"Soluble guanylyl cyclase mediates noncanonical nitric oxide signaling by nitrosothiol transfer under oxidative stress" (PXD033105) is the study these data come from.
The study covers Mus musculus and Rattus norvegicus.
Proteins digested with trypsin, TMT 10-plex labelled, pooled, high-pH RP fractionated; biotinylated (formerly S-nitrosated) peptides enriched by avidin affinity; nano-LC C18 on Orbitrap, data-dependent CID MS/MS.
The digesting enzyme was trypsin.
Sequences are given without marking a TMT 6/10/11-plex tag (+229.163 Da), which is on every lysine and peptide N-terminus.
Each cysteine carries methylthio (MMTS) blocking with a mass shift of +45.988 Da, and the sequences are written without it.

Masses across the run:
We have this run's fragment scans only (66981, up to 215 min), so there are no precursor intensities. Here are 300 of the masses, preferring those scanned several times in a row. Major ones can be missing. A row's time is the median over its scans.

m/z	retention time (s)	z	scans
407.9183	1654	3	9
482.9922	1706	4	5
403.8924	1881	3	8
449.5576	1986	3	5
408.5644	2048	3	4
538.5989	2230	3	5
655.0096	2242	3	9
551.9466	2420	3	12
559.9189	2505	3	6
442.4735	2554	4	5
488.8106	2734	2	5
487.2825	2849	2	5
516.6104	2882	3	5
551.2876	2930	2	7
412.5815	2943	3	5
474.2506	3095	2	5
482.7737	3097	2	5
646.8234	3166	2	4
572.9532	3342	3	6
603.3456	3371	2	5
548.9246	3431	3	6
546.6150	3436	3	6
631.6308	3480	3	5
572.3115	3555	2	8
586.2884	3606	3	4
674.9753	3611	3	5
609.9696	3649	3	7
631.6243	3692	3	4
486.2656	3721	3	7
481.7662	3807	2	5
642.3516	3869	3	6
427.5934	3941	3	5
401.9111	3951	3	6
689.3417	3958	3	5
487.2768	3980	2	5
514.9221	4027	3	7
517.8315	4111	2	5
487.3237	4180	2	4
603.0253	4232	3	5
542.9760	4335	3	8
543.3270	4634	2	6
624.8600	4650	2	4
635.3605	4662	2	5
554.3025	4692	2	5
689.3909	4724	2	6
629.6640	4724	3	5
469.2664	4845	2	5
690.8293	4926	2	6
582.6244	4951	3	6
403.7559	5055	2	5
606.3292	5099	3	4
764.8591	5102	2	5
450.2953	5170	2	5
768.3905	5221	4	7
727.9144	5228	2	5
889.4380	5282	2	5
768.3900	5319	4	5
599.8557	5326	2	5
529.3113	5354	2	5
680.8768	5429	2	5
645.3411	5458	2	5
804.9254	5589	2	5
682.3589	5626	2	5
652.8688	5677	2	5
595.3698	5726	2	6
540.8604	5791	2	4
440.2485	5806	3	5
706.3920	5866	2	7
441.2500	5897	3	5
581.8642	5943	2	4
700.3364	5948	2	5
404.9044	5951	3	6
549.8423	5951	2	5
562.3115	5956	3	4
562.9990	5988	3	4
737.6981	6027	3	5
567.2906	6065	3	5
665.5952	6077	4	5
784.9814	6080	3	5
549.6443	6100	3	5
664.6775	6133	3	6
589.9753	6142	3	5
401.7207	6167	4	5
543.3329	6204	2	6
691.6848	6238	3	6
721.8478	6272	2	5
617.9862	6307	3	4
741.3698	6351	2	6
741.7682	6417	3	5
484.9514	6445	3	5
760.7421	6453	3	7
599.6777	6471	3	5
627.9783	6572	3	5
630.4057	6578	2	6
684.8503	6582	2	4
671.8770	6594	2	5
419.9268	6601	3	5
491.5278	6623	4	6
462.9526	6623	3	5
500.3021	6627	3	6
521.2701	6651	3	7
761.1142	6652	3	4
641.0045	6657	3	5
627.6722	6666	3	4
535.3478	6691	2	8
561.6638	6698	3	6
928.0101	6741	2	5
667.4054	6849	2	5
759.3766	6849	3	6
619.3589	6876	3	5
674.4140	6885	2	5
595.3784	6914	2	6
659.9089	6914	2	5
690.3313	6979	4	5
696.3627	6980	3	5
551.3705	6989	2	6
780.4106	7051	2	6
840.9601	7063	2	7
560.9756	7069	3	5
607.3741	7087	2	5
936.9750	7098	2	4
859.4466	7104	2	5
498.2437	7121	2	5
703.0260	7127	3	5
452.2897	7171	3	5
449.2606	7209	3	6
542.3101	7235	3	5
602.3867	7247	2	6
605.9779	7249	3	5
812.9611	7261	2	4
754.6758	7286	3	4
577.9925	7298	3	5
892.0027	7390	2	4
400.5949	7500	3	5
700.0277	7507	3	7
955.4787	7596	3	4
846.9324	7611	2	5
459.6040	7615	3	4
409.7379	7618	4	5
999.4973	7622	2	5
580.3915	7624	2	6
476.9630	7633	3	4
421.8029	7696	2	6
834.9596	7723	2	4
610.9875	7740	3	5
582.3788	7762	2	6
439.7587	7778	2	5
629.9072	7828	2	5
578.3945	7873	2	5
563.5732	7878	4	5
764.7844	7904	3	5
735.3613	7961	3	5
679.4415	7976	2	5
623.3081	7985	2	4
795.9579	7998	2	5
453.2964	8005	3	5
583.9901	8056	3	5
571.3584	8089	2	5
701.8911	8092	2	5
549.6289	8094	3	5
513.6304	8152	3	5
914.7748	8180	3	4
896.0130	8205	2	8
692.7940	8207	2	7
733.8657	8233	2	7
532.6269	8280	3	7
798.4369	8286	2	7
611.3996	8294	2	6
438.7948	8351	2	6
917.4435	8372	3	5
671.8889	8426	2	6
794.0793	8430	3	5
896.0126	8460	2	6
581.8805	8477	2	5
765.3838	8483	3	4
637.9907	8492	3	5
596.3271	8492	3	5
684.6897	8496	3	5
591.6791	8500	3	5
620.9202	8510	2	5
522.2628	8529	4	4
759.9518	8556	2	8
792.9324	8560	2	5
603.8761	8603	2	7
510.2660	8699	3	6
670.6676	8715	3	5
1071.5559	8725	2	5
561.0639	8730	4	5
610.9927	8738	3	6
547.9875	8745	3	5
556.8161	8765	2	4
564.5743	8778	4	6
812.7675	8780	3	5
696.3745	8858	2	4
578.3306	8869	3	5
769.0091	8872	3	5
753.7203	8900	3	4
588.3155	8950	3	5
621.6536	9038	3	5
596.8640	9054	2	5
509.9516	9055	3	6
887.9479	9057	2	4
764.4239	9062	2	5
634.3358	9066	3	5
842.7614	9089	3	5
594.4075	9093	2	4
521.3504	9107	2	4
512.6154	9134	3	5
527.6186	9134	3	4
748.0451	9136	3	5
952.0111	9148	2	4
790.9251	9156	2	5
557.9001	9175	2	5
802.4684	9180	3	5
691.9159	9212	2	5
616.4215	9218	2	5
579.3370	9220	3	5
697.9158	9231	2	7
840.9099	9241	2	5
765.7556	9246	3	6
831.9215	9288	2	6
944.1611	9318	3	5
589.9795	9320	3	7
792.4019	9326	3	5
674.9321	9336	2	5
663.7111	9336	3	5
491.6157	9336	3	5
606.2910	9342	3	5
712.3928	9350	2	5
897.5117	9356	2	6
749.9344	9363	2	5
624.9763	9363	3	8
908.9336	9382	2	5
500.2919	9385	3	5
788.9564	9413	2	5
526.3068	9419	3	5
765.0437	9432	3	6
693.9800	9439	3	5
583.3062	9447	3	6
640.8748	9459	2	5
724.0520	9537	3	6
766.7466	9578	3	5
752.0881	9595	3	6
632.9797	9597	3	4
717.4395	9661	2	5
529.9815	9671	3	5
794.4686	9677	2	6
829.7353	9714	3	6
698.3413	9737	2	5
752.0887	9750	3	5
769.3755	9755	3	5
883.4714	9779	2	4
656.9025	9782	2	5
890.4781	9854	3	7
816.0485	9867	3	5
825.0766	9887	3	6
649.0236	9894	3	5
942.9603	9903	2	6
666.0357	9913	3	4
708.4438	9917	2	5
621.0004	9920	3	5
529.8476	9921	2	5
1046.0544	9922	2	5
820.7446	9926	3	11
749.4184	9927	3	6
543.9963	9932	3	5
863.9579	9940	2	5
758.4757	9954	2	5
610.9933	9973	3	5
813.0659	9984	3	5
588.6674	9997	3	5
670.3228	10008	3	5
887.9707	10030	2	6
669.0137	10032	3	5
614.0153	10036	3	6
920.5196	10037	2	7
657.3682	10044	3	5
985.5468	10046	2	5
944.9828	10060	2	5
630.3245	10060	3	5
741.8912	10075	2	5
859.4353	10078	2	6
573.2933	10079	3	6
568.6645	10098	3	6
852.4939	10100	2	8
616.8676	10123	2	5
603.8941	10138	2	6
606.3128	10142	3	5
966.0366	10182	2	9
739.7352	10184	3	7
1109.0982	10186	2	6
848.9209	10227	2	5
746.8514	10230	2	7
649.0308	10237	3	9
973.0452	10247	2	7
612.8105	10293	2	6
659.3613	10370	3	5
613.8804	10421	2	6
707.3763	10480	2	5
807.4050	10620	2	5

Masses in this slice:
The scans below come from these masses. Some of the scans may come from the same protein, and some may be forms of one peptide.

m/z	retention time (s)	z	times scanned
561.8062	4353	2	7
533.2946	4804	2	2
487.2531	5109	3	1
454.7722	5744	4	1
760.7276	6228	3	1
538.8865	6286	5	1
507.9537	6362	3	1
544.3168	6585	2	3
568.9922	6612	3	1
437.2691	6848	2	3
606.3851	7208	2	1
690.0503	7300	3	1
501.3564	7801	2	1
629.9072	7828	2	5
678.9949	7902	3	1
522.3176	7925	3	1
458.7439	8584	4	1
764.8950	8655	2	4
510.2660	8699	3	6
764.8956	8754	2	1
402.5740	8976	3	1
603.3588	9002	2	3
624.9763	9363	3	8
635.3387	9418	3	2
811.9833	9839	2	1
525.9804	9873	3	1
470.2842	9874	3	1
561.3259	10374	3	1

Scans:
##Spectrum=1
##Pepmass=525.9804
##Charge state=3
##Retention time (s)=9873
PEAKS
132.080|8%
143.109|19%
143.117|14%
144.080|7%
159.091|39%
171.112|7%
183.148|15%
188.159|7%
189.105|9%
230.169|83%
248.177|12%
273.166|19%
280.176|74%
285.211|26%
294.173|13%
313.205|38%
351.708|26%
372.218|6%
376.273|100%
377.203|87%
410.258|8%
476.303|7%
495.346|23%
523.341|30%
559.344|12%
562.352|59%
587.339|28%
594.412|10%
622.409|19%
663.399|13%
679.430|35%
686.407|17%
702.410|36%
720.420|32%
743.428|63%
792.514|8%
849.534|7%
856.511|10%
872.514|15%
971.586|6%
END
Putative peptide: M[Oxidation]PLVGLGTWK [50%]; M[Oxidation]PIVGLGTWK [50%]
Leucine and isoleucine cannot be told apart here.
Source protein: Aldo-keto reductase family 1 member B7 (Akr1b7, Q5RJP0, Rattus norvegicus) (or a close relative)
Fragment matches (best match): 376.273 = y1, 562.352 = y2, 663.399 = y3, 720.420 = y4, 377.203 = b1, 587.339 = b3, 686.407 = b4, 743.428 = b5, 856.511 = b6, 273.166 = y2-NH3++, 702.410 = y4-H2O, 351.708 = y4-H2O++, 872.514 = y6-H2O, 971.586 = y7-H2O, 410.258 = b2-CH4SO, 523.341 = b3-CH4SO, 622.409 = b4-CH4SO, 679.430 = b5-CH4SO, 792.514 = b6-CH4SO, 849.534 = b7-CH4SO, 559.344 = a3, 143.117 = int(GL-CO), 171.112 = int(GL), 159.091 = W immonium, 230.169 = intact tag

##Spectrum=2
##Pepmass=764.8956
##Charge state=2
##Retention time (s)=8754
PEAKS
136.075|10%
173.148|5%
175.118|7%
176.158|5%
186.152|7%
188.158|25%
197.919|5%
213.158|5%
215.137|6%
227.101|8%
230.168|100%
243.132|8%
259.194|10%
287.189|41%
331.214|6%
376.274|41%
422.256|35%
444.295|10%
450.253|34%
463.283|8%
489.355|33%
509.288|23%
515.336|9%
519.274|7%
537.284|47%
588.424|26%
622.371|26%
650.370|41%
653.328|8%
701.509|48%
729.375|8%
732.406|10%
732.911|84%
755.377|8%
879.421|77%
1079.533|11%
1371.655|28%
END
Putative peptide: GYSIPECQK [99%]
Source protein: Citrate synthase, mitochondrial (Cs, Q8VHF5, Rattus norvegicus)
Fragment matches: 376.274 = y1, 653.328 = y3, 879.421 = y5, 1079.533 = y7, 287.189 = b1, 450.253 = b2, 537.284 = b3, 650.370 = b4, 519.274 = b3-H2O, 259.194 = a1, 422.256 = a2, 509.288 = a3, 622.371 = a4, 227.101 = int(PE), 136.075 = Y immonium, 230.168 = intact tag

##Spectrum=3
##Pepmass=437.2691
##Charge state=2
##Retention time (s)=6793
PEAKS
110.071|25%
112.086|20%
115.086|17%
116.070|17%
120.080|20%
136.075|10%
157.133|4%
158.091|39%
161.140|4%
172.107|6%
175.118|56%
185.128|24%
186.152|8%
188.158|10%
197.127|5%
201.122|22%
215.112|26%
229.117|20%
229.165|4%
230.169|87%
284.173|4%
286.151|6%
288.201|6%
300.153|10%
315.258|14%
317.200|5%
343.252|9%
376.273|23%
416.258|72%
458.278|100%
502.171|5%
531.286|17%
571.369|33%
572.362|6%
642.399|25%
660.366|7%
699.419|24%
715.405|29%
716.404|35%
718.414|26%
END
Putative peptide: no confident match

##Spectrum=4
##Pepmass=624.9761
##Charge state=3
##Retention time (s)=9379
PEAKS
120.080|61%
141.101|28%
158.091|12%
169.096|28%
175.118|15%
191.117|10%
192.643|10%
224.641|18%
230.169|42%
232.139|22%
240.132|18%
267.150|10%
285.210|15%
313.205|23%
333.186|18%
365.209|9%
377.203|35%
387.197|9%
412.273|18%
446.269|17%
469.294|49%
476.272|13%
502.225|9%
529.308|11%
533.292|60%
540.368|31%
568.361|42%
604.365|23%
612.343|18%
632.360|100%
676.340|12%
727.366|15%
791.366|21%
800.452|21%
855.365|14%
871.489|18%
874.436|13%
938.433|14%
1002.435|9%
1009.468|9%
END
Putative peptide: unassigned

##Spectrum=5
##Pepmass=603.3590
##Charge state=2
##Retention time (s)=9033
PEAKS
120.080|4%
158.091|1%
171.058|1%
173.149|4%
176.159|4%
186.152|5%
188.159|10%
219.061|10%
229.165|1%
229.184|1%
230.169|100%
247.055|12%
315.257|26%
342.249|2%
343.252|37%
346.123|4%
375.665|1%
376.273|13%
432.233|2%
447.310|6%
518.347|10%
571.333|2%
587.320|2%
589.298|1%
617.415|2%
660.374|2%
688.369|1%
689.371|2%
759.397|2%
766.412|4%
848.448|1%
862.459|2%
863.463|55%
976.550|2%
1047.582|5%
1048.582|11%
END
Putative peptide: LPCVAAK [99%]
Source protein: Citrate synthase, mitochondrial (Cs, Q8VHF5, Rattus norvegicus)
Fragment matches: 376.273 = y1, 447.310 = y2, 518.347 = y3, 617.415 = y4, 766.412 = y5, 863.463 = y6, 432.233 = y6++, 343.252 = b1, 589.298 = b3, 688.369 = b4, 315.257 = a1, 660.374 = a4, 219.061 = int(PC-CO), 247.055 = int(PC), 346.123 = int(PCV), 230.169 = intact tag

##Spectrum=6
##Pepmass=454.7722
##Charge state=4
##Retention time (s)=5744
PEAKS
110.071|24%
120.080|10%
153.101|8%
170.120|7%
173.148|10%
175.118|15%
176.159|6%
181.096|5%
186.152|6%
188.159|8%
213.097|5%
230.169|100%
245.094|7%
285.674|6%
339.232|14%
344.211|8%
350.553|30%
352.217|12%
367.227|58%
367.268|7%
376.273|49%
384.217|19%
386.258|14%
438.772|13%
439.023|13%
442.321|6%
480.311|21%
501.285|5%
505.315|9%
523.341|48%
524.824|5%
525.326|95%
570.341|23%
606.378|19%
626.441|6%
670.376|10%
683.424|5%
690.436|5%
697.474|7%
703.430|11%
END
Putative peptide: HLPKDPM[Oxidation]FK [99%]
Source protein: Citrate synthase, mitochondrial (Cs, Q8VHF5, Rattus norvegicus)
Fragment matches: 376.273 = y1, 523.341 = y2, 670.376 = y3, 384.217 = y4++, 367.227 = b1, 480.311 = b2, 525.326 = b5++, 350.553 = b5+++, 606.378 = y3-CH4SO, 703.430 = y4-CH4SO, 352.217 = y4-CH4SO++, 339.232 = a1, 438.772 = p-CH4SO++++, 245.094 = int(PM[Oxidation]), 570.341 = int(PKD), 683.424 = int(LPKD), 110.071 = H immonium, 120.080 = F immonium, 230.169 = intact tag, 439.023 = p-CH4SO++++ iso1

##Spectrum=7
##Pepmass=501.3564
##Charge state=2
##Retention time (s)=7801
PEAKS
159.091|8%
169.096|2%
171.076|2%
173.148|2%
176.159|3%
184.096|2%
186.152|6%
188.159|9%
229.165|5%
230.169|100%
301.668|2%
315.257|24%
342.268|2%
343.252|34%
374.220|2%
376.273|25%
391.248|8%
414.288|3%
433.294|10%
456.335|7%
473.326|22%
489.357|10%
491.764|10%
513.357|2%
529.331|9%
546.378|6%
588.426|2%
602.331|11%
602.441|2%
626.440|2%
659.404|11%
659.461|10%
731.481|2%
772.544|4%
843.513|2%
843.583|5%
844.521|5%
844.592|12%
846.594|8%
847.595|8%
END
Putative peptide: not identified

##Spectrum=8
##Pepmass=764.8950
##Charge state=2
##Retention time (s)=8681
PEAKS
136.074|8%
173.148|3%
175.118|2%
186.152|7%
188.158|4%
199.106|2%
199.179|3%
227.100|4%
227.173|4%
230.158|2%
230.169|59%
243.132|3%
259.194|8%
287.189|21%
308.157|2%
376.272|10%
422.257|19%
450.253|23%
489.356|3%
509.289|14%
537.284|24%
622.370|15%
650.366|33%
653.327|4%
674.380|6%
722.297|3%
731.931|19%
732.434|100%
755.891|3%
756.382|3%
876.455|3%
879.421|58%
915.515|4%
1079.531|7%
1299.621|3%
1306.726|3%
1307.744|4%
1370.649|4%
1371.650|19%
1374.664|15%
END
Same precursor as scan 2. Shared peaks include scan 2's b1, b2, b3, b4, y1, y3, y5 and y7.
Putative peptide: GYSIPECQK [99%]
Source protein: Citrate synthase, mitochondrial (Cs, Q8VHF5, Rattus norvegicus)
Fragment matches: 376.272 = y1, 653.327 = y3, 879.421 = y5, 1079.531 = y7, 287.189 = b1, 450.253 = b2, 537.284 = b3, 650.366 = b4, 876.455 = b6, 259.194 = a1, 422.257 = a2, 509.289 = a3, 622.370 = a4, 755.891 = p-H2O++, 756.382 = p-NH3++, 199.106 = int(PE-CO), 227.100 = int(PE), 136.074 = Y immonium, 230.169 = intact tag

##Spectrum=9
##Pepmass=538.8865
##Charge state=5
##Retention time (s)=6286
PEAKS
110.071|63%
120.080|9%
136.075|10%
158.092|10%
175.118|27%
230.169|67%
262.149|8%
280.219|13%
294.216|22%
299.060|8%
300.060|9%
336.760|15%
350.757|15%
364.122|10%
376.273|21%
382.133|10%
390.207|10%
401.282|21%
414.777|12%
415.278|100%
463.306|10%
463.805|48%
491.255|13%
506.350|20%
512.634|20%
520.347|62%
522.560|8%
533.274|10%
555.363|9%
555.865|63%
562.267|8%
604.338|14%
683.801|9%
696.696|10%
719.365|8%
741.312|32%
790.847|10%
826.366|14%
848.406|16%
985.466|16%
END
Putative peptide: KLEPLAVDEDHHEDLTQSR [99%]
Source protein: Deoxyhypusine synthase (Dhps, Q6AY53, Rattus norvegicus)
Fragment matches: 175.118 = y1, 262.149 = y2, 390.207 = y3, 491.255 = y4, 604.338 = y5, 719.365 = y6, 848.406 = y7, 985.466 = y8, 683.801 = y11++, 741.312 = y12++, 790.847 = y13++, 826.366 = y14++, 294.216 = b1++, 350.757 = b2++, 415.278 = b3++, 463.805 = b4++, 520.347 = b5++, 555.865 = b6++, 158.092 = y1-NH3, 364.122 = int(EDH-H2O), 382.133 = int(EDH), 110.071 = H immonium, 230.169 = intact tag

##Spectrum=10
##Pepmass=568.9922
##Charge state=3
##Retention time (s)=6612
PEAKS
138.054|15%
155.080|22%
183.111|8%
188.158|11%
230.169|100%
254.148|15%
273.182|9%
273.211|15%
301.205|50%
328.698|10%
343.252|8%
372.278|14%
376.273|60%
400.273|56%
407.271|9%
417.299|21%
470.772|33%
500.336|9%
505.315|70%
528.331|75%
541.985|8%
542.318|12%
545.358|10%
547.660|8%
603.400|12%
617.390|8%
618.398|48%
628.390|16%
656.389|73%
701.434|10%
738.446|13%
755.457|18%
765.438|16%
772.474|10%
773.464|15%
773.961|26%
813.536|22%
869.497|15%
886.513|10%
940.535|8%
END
Putative peptide: AVQQVNAM[Oxidation]IEK [99%]
Source protein: Deoxyhypusine synthase (Dhps, Q6AY53, Rattus norvegicus)
Fragment matches: 376.273 = y1, 505.315 = y2, 618.398 = y3, 765.438 = y4, 301.205 = b1, 400.273 = b2, 528.331 = b3, 656.389 = b4, 755.457 = b5, 869.497 = b6, 940.535 = b7, 701.434 = y4-CH4SO, 772.474 = y5-CH4SO, 886.513 = y6-CH4SO, 273.211 = a1, 372.278 = a2, 500.336 = a3, 628.390 = a4, 547.660 = p-CH4SO+++, 230.169 = intact tag

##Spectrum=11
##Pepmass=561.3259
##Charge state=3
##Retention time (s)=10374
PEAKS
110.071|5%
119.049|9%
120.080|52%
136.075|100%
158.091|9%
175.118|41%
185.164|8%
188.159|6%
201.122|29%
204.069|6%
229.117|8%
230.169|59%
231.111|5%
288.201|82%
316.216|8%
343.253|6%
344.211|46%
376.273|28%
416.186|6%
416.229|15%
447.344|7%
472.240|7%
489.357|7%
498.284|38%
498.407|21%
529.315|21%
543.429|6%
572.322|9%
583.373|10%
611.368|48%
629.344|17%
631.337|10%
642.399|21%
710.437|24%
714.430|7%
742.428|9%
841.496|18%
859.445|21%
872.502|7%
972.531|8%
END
Putative peptide: NPGLVLDIVEDLR [99%]
Source protein: Deoxyhypusine synthase (Dhps, Q6AY53, Rattus norvegicus)
Fragment matches: 175.118 = y1, 288.201 = y2, 631.337 = y5, 859.445 = y7, 972.531 = y8, 344.211 = b1, 498.284 = b3, 611.368 = b4, 710.437 = b5, 158.091 = y1-NH3, 316.216 = a1, 583.373 = a4, 230.169 = intact tag

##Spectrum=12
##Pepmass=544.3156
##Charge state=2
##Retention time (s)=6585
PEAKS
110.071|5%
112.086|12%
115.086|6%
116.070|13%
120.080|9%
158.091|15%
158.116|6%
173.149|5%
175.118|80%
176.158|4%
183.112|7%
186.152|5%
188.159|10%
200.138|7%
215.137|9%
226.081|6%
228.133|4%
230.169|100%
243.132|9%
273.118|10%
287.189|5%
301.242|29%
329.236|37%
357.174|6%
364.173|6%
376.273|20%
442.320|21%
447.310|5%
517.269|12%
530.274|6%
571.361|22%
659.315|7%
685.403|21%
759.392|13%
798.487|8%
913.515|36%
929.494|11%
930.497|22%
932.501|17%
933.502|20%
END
Putative peptide: VLENLDR [99%]
Source protein: BRI3-binding protein (Bri3bp, Q8BXV2, Mus musculus)
Fragment matches: 175.118 = y1, 517.269 = y4, 759.392 = y6, 329.236 = b1, 442.320 = b2, 571.361 = b3, 685.403 = b4, 798.487 = b5, 913.515 = b6, 158.091 = y1-NH3, 273.118 = y2-NH3, 301.242 = a1, 200.138 = int(NL-CO), 215.137 = int(LE-CO), 228.133 = int(NL), 243.132 = int(LE), 357.174 = int(LEN), 112.086 = R-NH3 immonium, 230.169 = intact tag

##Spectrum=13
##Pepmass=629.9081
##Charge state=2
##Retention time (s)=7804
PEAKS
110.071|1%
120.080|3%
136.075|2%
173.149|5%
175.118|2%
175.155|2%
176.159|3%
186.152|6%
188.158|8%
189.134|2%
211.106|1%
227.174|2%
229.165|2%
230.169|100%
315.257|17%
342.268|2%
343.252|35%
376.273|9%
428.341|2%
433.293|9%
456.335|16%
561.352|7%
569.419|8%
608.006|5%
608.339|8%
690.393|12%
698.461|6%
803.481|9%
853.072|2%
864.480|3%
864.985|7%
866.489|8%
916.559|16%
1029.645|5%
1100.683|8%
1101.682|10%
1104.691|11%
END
Putative peptide: ILLEQGK [98%]
Source protein: Citrate synthase, mitochondrial (Cs, Q8VHF5, Rattus norvegicus) (or a close relative)
Fragment matches: 376.273 = y1, 433.293 = y2, 561.352 = y3, 690.393 = y4, 803.481 = y5, 916.559 = y6, 343.252 = b1, 456.335 = b2, 569.419 = b3, 698.461 = b4, 315.257 = a1, 428.341 = a2, 227.174 = int(LL), 230.169 = intact tag

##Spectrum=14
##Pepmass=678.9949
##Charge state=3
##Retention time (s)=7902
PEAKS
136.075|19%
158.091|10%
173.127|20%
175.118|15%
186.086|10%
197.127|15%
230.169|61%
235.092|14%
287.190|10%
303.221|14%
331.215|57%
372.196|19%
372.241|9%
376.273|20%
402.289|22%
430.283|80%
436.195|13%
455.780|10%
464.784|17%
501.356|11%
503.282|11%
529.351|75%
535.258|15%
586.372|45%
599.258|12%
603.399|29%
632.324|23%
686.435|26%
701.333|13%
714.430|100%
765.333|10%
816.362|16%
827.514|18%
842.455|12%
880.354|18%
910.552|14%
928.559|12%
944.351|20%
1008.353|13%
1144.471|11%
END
Putative peptide: TVVGQITVDMM[Dioxidation]YGGM[Oxidation]R [50%]; TVVGQITVDM[Dioxidation]MYGGM[Oxidation]R [40%]
These differ only in where the modification sits.
Source protein: Citrate synthase, mitochondrial (Cs, Q8VHF5, Rattus norvegicus)
Fragment matches (best match): 175.118 = y1, 436.195 = y4, 599.258 = y5, 1008.353 = y8, 331.215 = b1, 430.283 = b2, 529.351 = b3, 586.372 = b4, 714.430 = b5, 827.514 = b6, 928.559 = b7, 158.091 = y1-NH3, 372.196 = y4-CH4SO, 535.258 = y5-CH4SO, 944.351 = y8-CH4SO, 1144.471 = y10-CH4SO, 910.552 = b7-H2O, 303.221 = a1, 402.289 = a2, 501.356 = a3, 686.435 = a5, 186.086 = int(GQ), 136.075 = Y immonium, 230.169 = intact tag

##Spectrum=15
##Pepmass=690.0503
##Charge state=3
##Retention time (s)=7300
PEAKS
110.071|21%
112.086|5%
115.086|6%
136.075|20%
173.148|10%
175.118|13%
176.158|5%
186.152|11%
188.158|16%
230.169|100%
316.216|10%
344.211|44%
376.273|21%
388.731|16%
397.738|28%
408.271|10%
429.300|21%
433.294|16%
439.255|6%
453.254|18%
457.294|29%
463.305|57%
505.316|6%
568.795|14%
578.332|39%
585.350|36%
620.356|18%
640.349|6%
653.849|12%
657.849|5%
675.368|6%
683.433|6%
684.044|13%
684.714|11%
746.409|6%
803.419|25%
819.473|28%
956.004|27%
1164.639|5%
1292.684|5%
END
Putative peptide: NLYREGSSIGAIDSK [99%]
Source protein: Citrate synthase, mitochondrial (Cs, Q8VHF5, Rattus norvegicus)
Fragment matches: 376.273 = y1, 463.305 = y2, 578.332 = y3, 819.473 = y6, 1292.684 = y11, 344.211 = b1, 457.294 = b2, 620.356 = b3, 388.731 = b4++, 453.254 = b5++, 568.795 = b8++, 653.849 = b10++, 803.419 = b13++, 316.216 = a1, 429.300 = a2, 684.044 = p-H2O+++, 112.086 = R-NH3 immonium, 136.075 = Y immonium, 230.169 = intact tag

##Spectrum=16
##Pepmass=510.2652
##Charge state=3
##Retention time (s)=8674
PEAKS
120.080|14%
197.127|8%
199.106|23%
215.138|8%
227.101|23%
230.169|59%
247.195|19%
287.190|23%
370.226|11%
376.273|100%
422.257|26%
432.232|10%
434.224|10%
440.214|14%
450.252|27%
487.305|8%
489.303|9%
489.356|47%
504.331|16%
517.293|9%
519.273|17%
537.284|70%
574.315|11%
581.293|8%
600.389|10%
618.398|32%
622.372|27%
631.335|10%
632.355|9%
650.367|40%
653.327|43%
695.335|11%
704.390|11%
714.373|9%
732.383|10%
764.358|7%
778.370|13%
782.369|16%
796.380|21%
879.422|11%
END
Same neutral mass as scan 8, at another charge and at about the same time. Recurring here: scan 8's b1, b2, b3, b4, y1, y3 and y5.
Putative peptide: GYSIPECQK [99%]
Source protein: Citrate synthase, mitochondrial (Cs, Q8VHF5, Rattus norvegicus)
Fragment matches: 376.273 = y1, 504.331 = y2, 653.327 = y3, 782.369 = y4, 879.422 = y5, 440.214 = y5++, 287.190 = b1, 450.252 = b2, 537.284 = b3, 650.367 = b4, 487.305 = y2-NH3, 764.358 = y4-H2O, 519.273 = b3-H2O, 632.355 = b4-H2O, 422.257 = a2, 622.372 = a4, 199.106 = int(PE-CO), 227.101 = int(PE), 230.169 = intact tag

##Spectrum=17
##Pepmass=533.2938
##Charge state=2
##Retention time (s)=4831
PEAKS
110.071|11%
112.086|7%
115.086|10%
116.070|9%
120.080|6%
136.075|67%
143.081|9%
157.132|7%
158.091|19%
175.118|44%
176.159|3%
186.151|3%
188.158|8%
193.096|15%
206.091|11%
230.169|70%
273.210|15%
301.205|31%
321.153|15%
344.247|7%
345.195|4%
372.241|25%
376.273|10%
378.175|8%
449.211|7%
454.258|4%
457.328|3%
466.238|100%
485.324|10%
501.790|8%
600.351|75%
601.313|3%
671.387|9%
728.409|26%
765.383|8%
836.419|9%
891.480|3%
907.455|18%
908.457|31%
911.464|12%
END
Putative peptide: AAIDAGYR [99%]
Source protein: Aldo-keto reductase family 1 member B7 (Akr1b7, Q5RJP0, Rattus norvegicus) (or a close relative)
Fragment matches: 175.118 = y1, 466.238 = y4, 765.383 = y7, 301.205 = b1, 372.241 = b2, 485.324 = b3, 600.351 = b4, 671.387 = b5, 728.409 = b6, 891.480 = b7, 158.091 = y1-NH3, 321.153 = y2-NH3, 378.175 = y3-NH3, 449.211 = y4-NH3, 273.210 = a1, 344.247 = a2, 457.328 = a3, 112.086 = R-NH3 immonium, 136.075 = Y immonium, 230.169 = intact tag

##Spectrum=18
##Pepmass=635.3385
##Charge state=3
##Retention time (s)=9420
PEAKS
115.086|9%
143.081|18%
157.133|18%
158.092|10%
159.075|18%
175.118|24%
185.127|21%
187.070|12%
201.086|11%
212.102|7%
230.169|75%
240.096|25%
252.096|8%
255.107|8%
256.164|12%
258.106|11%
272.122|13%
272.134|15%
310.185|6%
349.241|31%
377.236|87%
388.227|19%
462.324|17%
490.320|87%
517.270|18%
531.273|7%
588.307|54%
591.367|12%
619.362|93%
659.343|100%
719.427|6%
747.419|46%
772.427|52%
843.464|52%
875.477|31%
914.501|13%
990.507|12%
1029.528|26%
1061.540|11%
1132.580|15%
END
Putative peptide: FLEQQNAALAAEVNR via the M+1 peak [90%]
Source protein: Desmin (Des, P48675, Rattus norvegicus)
Fragment matches: 175.118 = y1, 388.227 = y3, 517.270 = y4, 588.307 = y5, 659.343 = y6, 772.427 = y7, 843.464 = y8, 914.501 = y9, 377.236 = b1, 490.320 = b2, 619.362 = b3, 747.419 = b4, 875.477 = b5, 158.092 = y1-NH3, 272.134 = y2-NH3, 349.241 = a1, 462.324 = a2, 591.367 = a3, 719.427 = a4, 115.086 = int(AA-CO), 143.081 = int(AA), 157.133 = int(AL-CO), 185.127 = int(AL), 201.086 = int(AE), 240.096 = int(EQ-H2O), 256.164 = int(AAL), 258.106 = int(EQ), 272.122 = int(AAE), 230.169 = intact tag

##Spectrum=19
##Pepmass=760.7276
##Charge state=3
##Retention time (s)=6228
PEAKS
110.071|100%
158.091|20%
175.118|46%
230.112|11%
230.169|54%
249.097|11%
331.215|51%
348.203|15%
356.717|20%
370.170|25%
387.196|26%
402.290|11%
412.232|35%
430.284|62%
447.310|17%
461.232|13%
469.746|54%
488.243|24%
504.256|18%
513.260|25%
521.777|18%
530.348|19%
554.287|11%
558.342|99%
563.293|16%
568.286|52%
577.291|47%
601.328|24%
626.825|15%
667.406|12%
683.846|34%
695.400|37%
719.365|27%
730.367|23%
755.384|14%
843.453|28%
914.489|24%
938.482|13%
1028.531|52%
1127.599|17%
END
Putative peptide: TVQHQDSQVNALEITPDR [99%]
Source protein: Target of rapamycin complex subunit LST8 (Mlst8, Q9Z2K5, Rattus norvegicus)
Fragment matches: 175.118 = y1, 387.196 = y3, 488.243 = y4, 601.328 = y5, 730.367 = y6, 843.453 = y7, 914.489 = y8, 1028.531 = y9, 1127.599 = y10, 331.215 = b1, 430.284 = b2, 558.342 = b3, 695.400 = b4, 348.203 = b4++, 412.232 = b5++, 938.482 = b6, 469.746 = b6++, 513.260 = b7++, 577.291 = b8++, 626.825 = b9++, 683.846 = b10++, 719.365 = b11++, 158.091 = y1-NH3, 370.170 = y3-NH3, 461.232 = b6-NH3++, 504.256 = b7-H2O++, 568.286 = b8-H2O++, 402.290 = a2, 530.348 = a3, 667.406 = a4, 110.071 = H immonium, 230.169 = intact tag

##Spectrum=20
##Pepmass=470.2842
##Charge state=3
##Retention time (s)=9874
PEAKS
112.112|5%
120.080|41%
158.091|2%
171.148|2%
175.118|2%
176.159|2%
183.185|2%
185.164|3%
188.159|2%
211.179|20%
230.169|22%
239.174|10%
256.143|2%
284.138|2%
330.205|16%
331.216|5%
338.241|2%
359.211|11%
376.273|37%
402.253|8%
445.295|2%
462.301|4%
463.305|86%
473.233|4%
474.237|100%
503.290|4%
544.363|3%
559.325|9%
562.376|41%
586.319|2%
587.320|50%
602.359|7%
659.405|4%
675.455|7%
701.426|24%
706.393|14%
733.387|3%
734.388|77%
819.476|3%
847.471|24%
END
Putative peptide: EDLFIVSK [98%]
Source protein: Aldo-keto reductase family 1 member B7 (Akr1b7, Q5RJP0, Rattus norvegicus) (or a close relative)
Fragment matches: 376.273 = y1, 463.305 = y2, 562.376 = y3, 675.455 = y4, 359.211 = b1, 474.237 = b2, 587.320 = b3, 734.388 = b4, 847.471 = b5, 445.295 = y2-H2O, 544.363 = y3-H2O, 331.216 = a1, 559.325 = a3, 706.393 = a4, 819.476 = a5, 120.080 = F immonium, 230.169 = intact tag

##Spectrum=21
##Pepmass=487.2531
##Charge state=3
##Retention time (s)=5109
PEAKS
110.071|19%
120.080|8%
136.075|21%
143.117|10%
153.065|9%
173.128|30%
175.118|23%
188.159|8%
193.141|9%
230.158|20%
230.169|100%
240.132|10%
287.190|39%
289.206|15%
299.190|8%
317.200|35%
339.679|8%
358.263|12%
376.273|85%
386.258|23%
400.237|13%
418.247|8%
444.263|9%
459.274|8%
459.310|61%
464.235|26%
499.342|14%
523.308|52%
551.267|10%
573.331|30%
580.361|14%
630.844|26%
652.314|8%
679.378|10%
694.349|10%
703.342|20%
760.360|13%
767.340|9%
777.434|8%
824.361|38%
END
Putative peptide: SM[Oxidation]STDGLM[Oxidation]K [99%]
Source protein: Citrate synthase, mitochondrial (Cs, Q8VHF5, Rattus norvegicus)
Fragment matches: 376.273 = y1, 523.308 = y2, 317.200 = b1, 464.235 = b2, 551.267 = b3, 652.314 = b4, 767.340 = b5, 824.361 = b6, 358.263 = y1-H2O, 459.310 = y2-CH4SO, 400.237 = b2-CH4SO, 703.342 = b5-CH4SO, 760.360 = b6-CH4SO, 289.206 = a1, 230.169 = intact tag

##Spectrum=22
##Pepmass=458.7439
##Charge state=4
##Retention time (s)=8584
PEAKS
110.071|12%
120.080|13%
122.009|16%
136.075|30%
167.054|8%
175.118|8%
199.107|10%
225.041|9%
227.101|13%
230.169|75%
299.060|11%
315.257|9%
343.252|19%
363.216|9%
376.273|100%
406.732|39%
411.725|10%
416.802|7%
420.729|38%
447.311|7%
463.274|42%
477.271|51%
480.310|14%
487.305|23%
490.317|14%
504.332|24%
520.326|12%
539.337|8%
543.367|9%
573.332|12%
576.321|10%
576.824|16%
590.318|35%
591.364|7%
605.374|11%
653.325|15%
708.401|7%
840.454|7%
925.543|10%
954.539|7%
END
Compared with scan 2, this peptide measures about 303.17 Da heavier. Shared peaks include that scan's y1 and y3. Moved by the same mass: scan 2's b3 to 840.454 (b5 here).
Putative peptide: FRGYSIPECQK [99%]
Source protein: Citrate synthase, mitochondrial (Cs, Q8VHF5, Rattus norvegicus)
Fragment matches: 376.273 = y1, 504.332 = y2, 653.325 = y3, 840.454 = b5, 420.729 = b5++, 477.271 = b6++, 590.318 = b8++, 487.305 = y2-NH3, 573.332 = b3-NH3, 411.725 = b5-H2O++, 199.107 = int(PE-CO), 227.101 = int(PE), 120.080 = F immonium, 136.075 = Y immonium, 230.169 = intact tag

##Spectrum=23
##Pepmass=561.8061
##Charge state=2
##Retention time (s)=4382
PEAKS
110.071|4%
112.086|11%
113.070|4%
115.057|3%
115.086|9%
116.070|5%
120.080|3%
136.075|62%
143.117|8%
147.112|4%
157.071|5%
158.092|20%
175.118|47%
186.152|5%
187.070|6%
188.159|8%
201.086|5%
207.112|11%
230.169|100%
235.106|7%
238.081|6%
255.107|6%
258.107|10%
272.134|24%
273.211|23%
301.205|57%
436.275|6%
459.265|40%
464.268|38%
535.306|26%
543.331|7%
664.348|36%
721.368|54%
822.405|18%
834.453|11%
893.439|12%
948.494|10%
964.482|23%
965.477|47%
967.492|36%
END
Putative peptide: AYAEGINR [99%]
Source protein: Citrate synthase, mitochondrial (Cs, Q8VHF5, Rattus norvegicus)
Fragment matches: 175.118 = y1, 459.265 = y4, 822.405 = y7, 301.205 = b1, 464.268 = b2, 535.306 = b3, 664.348 = b4, 721.368 = b5, 834.453 = b6, 948.494 = b7, 158.092 = y1-NH3, 272.134 = y2-NH3, 273.211 = a1, 436.275 = a2, 187.070 = int(EG), 201.086 = int(AE), 207.112 = int(YA-CO), 235.106 = int(YA), 258.107 = int(AEG), 112.086 = R-NH3 immonium, 136.075 = Y immonium, 230.169 = intact tag

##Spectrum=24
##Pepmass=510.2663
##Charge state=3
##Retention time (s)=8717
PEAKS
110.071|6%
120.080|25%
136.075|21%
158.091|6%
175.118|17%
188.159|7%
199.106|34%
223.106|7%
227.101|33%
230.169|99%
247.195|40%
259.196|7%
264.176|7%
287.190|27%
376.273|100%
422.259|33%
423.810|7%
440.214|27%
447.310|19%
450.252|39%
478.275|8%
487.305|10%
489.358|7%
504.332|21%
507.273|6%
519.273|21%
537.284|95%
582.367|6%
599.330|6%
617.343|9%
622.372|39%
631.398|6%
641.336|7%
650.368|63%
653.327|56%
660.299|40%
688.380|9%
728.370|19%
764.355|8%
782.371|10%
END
The same neutral mass as scan 2, in a different charge state. Recurring here: scan 2's b1, b2, b3, b4, y1 and y3.
Putative peptide: GYSIPECQK [99%]
Source protein: Citrate synthase, mitochondrial (Cs, Q8VHF5, Rattus norvegicus)
Fragment matches: 376.273 = y1, 504.332 = y2, 653.327 = y3, 782.371 = y4, 440.214 = y5++, 287.190 = b1, 450.252 = b2, 537.284 = b3, 650.368 = b4, 487.305 = y2-NH3, 764.355 = y4-H2O, 519.273 = b3-H2O, 259.196 = a1, 422.259 = a2, 622.372 = a4, 199.106 = int(PE-CO), 227.101 = int(PE), 136.075 = Y immonium, 230.169 = intact tag

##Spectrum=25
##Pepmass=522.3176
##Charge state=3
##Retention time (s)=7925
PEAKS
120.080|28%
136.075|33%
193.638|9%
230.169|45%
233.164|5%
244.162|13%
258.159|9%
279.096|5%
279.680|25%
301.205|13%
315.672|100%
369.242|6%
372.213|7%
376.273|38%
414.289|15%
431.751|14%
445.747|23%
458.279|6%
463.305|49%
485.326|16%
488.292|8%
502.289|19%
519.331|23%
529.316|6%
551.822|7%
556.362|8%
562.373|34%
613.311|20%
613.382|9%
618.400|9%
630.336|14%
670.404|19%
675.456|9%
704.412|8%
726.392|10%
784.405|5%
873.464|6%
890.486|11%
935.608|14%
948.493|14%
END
Compared with scan 20, this peptide measures about 156.10 Da heavier. The peaks in common include that scan's y1, y2, y3 and y4. Shifted by that mass: that scan's b2 to 630.336 (b3 here), b4 to 890.486 (b5 here).
Putative peptide: REDLFIVSK [98%]
Source protein: Aldo-keto reductase family 1 member B7 (Akr1b7, Q5RJP0, Rattus norvegicus) (or a close relative)
Fragment matches: 376.273 = y1, 463.305 = y2, 562.373 = y3, 675.456 = y4, 935.608 = y6, 193.638 = b1++, 258.159 = b2++, 630.336 = b3, 315.672 = b3++, 372.213 = b4++, 890.486 = b5, 445.747 = b5++, 502.289 = b6++, 551.822 = b7++, 613.311 = b3-NH3, 726.392 = b4-NH3, 873.464 = b5-NH3, 120.080 = F immonium, 230.169 = intact tag

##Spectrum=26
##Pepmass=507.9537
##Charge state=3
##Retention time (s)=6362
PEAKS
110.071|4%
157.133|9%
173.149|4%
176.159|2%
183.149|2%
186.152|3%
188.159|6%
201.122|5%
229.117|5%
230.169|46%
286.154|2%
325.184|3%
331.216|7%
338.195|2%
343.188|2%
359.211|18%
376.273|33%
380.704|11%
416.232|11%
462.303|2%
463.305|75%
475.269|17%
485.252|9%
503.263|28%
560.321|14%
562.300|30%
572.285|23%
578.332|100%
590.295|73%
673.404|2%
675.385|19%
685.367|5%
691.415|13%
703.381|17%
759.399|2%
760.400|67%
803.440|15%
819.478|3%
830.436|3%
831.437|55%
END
Against scan 15, the neutral mass is about 546.29 Da lighter. The peaks in common include scan 15's y1, y2, y3 and y6.
Putative peptide: EGSSIGAIDSK [99%]
Source protein: Citrate synthase, mitochondrial (Cs, Q8VHF5, Rattus norvegicus)
Fragment matches: 376.273 = y1, 463.305 = y2, 578.332 = y3, 691.415 = y4, 819.478 = y6, 359.211 = b1, 416.232 = b2, 503.263 = b3, 590.295 = b4, 703.381 = b5, 760.400 = b6, 831.437 = b7, 560.321 = y3-H2O, 673.404 = y4-H2O, 485.252 = b3-H2O, 572.285 = b4-H2O, 685.367 = b5-H2O, 331.216 = a1, 475.269 = a3, 562.300 = a4, 675.385 = a5, 803.440 = a7, 201.122 = int(SI), 229.117 = int(ID), 230.169 = intact tag

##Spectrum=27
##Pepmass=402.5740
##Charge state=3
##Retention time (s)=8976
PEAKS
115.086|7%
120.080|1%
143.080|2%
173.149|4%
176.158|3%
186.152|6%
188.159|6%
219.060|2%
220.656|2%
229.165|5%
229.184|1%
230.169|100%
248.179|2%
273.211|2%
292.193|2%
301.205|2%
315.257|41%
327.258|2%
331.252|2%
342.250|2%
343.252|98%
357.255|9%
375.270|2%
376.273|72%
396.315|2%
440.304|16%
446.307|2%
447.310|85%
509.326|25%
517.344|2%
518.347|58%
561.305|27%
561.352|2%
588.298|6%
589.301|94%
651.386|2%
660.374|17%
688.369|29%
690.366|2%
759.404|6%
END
Same neutral mass as scan 5, at another charge. Shared peaks include that scan's b1, b3, b4, y1, y2 and y3.
Putative peptide: LPCVAAK [99%]
Source protein: Citrate synthase, mitochondrial (Cs, Q8VHF5, Rattus norvegicus)
Fragment matches: 376.273 = y1, 447.310 = y2, 518.347 = y3, 343.252 = b1, 440.304 = b2, 589.301 = b3, 688.369 = b4, 759.404 = b5, 315.257 = a1, 561.305 = a3, 660.374 = a4, 115.086 = int(AA-CO), 143.080 = int(AA), 230.169 = intact tag

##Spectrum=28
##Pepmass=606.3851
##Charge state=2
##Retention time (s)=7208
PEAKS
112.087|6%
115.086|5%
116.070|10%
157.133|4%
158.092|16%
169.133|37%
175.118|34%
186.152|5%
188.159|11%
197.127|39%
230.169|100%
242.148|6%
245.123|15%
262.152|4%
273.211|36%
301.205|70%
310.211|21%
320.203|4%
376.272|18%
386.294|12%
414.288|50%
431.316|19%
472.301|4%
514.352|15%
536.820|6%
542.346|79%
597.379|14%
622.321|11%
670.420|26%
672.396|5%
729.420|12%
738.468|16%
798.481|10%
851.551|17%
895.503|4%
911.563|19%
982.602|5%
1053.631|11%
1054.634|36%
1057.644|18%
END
Putative peptide: ALQPVLVSR [99%]
Source protein: Lysophosphatidylcholine acyltransferase 2 (Lpcat2, P0C1Q3, Rattus norvegicus)
Fragment matches: 175.118 = y1, 262.152 = y2, 670.420 = y6, 798.481 = y7, 911.563 = y8, 301.205 = b1, 414.288 = b2, 542.346 = b3, 738.468 = b5, 851.551 = b6, 158.092 = y1-NH3, 245.123 = y2-NH3, 273.211 = a1, 386.294 = a2, 514.352 = a3, 597.379 = p-H2O++, 169.133 = int(PV-CO), 197.127 = int(PV), 242.148 = int(LQ), 310.211 = int(PVL), 112.087 = R-NH3 immonium, 230.169 = intact tag

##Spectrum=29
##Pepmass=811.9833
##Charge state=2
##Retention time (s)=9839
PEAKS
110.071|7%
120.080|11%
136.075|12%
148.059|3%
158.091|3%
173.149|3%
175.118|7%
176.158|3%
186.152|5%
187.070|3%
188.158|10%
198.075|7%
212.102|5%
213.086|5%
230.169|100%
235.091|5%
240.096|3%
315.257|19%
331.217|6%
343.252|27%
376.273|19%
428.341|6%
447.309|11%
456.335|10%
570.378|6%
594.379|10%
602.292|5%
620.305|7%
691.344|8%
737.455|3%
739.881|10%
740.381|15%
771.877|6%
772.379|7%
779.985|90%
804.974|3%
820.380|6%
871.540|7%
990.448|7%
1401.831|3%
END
Putative peptide: LINM[Oxidation]QAIFAK [99%]
Source protein: Deoxyhypusine synthase (Dhps, Q6AY53, Rattus norvegicus)
Fragment matches: 376.273 = y1, 447.309 = y2, 594.379 = y3, 343.252 = b1, 456.335 = b2, 570.378 = b3, 315.257 = a1, 428.341 = a2, 779.985 = p-CH4SO++, 120.080 = F immonium, 230.169 = intact tag

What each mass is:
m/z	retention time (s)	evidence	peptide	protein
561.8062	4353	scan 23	AYAEGINR	Cs
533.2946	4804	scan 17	AAIDAGYR	Akr1b7 (or a close relative)
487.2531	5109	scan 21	SM[Oxidation]STDGLM[Oxidation]K	Cs
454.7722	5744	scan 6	HLPKDPM[Oxidation]FK	Cs
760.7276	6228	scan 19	TVQHQDSQVNALEITPDR	Mlst8
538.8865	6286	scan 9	KLEPLAVDEDHHEDLTQSR	Dhps
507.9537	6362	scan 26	EGSSIGAIDSK	Cs
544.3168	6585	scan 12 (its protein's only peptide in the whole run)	VLENLDR	Bri3bp (rests on one peptide)
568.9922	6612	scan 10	AVQQVNAM[Oxidation]IEK	Dhps
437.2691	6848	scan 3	unknown	-
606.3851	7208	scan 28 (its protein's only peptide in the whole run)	ALQPVLVSR	Lpcat2 (rests on one peptide)
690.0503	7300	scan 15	NLYREGSSIGAIDSK	Cs
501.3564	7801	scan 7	unknown	-
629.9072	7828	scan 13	ILLEQGK	Cs (or a close relative)
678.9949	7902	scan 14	TVVGQITVDMM[Dioxidation]YGGM[Oxidation]R (site uncertain)	Cs
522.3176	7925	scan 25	REDLFIVSK	Akr1b7 (or a close relative)
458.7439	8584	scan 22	FRGYSIPECQK	Cs
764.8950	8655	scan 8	GYSIPECQK	Cs
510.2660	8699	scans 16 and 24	GYSIPECQK	Cs
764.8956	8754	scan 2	GYSIPECQK	Cs
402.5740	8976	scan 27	LPCVAAK	Cs
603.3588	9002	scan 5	LPCVAAK	Cs
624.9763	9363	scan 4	unknown	-
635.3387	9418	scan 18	FLEQQNAALAAEVNR via the M+1 peak	Des
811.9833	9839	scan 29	LINM[Oxidation]QAIFAK	Dhps
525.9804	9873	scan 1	M[Oxidation]PLVGLGTWK (I or L uncertain)	Akr1b7 (or a close relative)
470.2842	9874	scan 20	EDLFIVSK	Akr1b7 (or a close relative)
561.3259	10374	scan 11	NPGLVLDIVEDLR	Dhps

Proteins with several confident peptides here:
- Scans 1, 17, 20 and 25: 4 peptides of Aldo-keto reductase family 1 member B7 (Akr1b7, Q5RJP0, Rattus norvegicus). These scans cover residues 13-22, 34-41 and 70-78 of its 316 residues. Each could also come from a close relative.
- Scans 2, 5, 6, 8, 13, 14, 15, 16, 21, 22, 23, 24, 26 and 27: 10 peptides of Citrate synthase, mitochondrial (Cs, Q8VHF5, Rattus norvegicus). These scans cover residues 58-73, 93-103, 184-191, 209-215, 219-233, 367-375, 387-393 and 451-459 of its 466 residues. 1 of the peptides could also come from a close relative.
- Scans 9, 10, 11 and 29: 4 peptides of Deoxyhypusine synthase (Dhps, Q6AY53, Rattus norvegicus). These scans cover residues 62-91 and 252-274 of its 369 residues.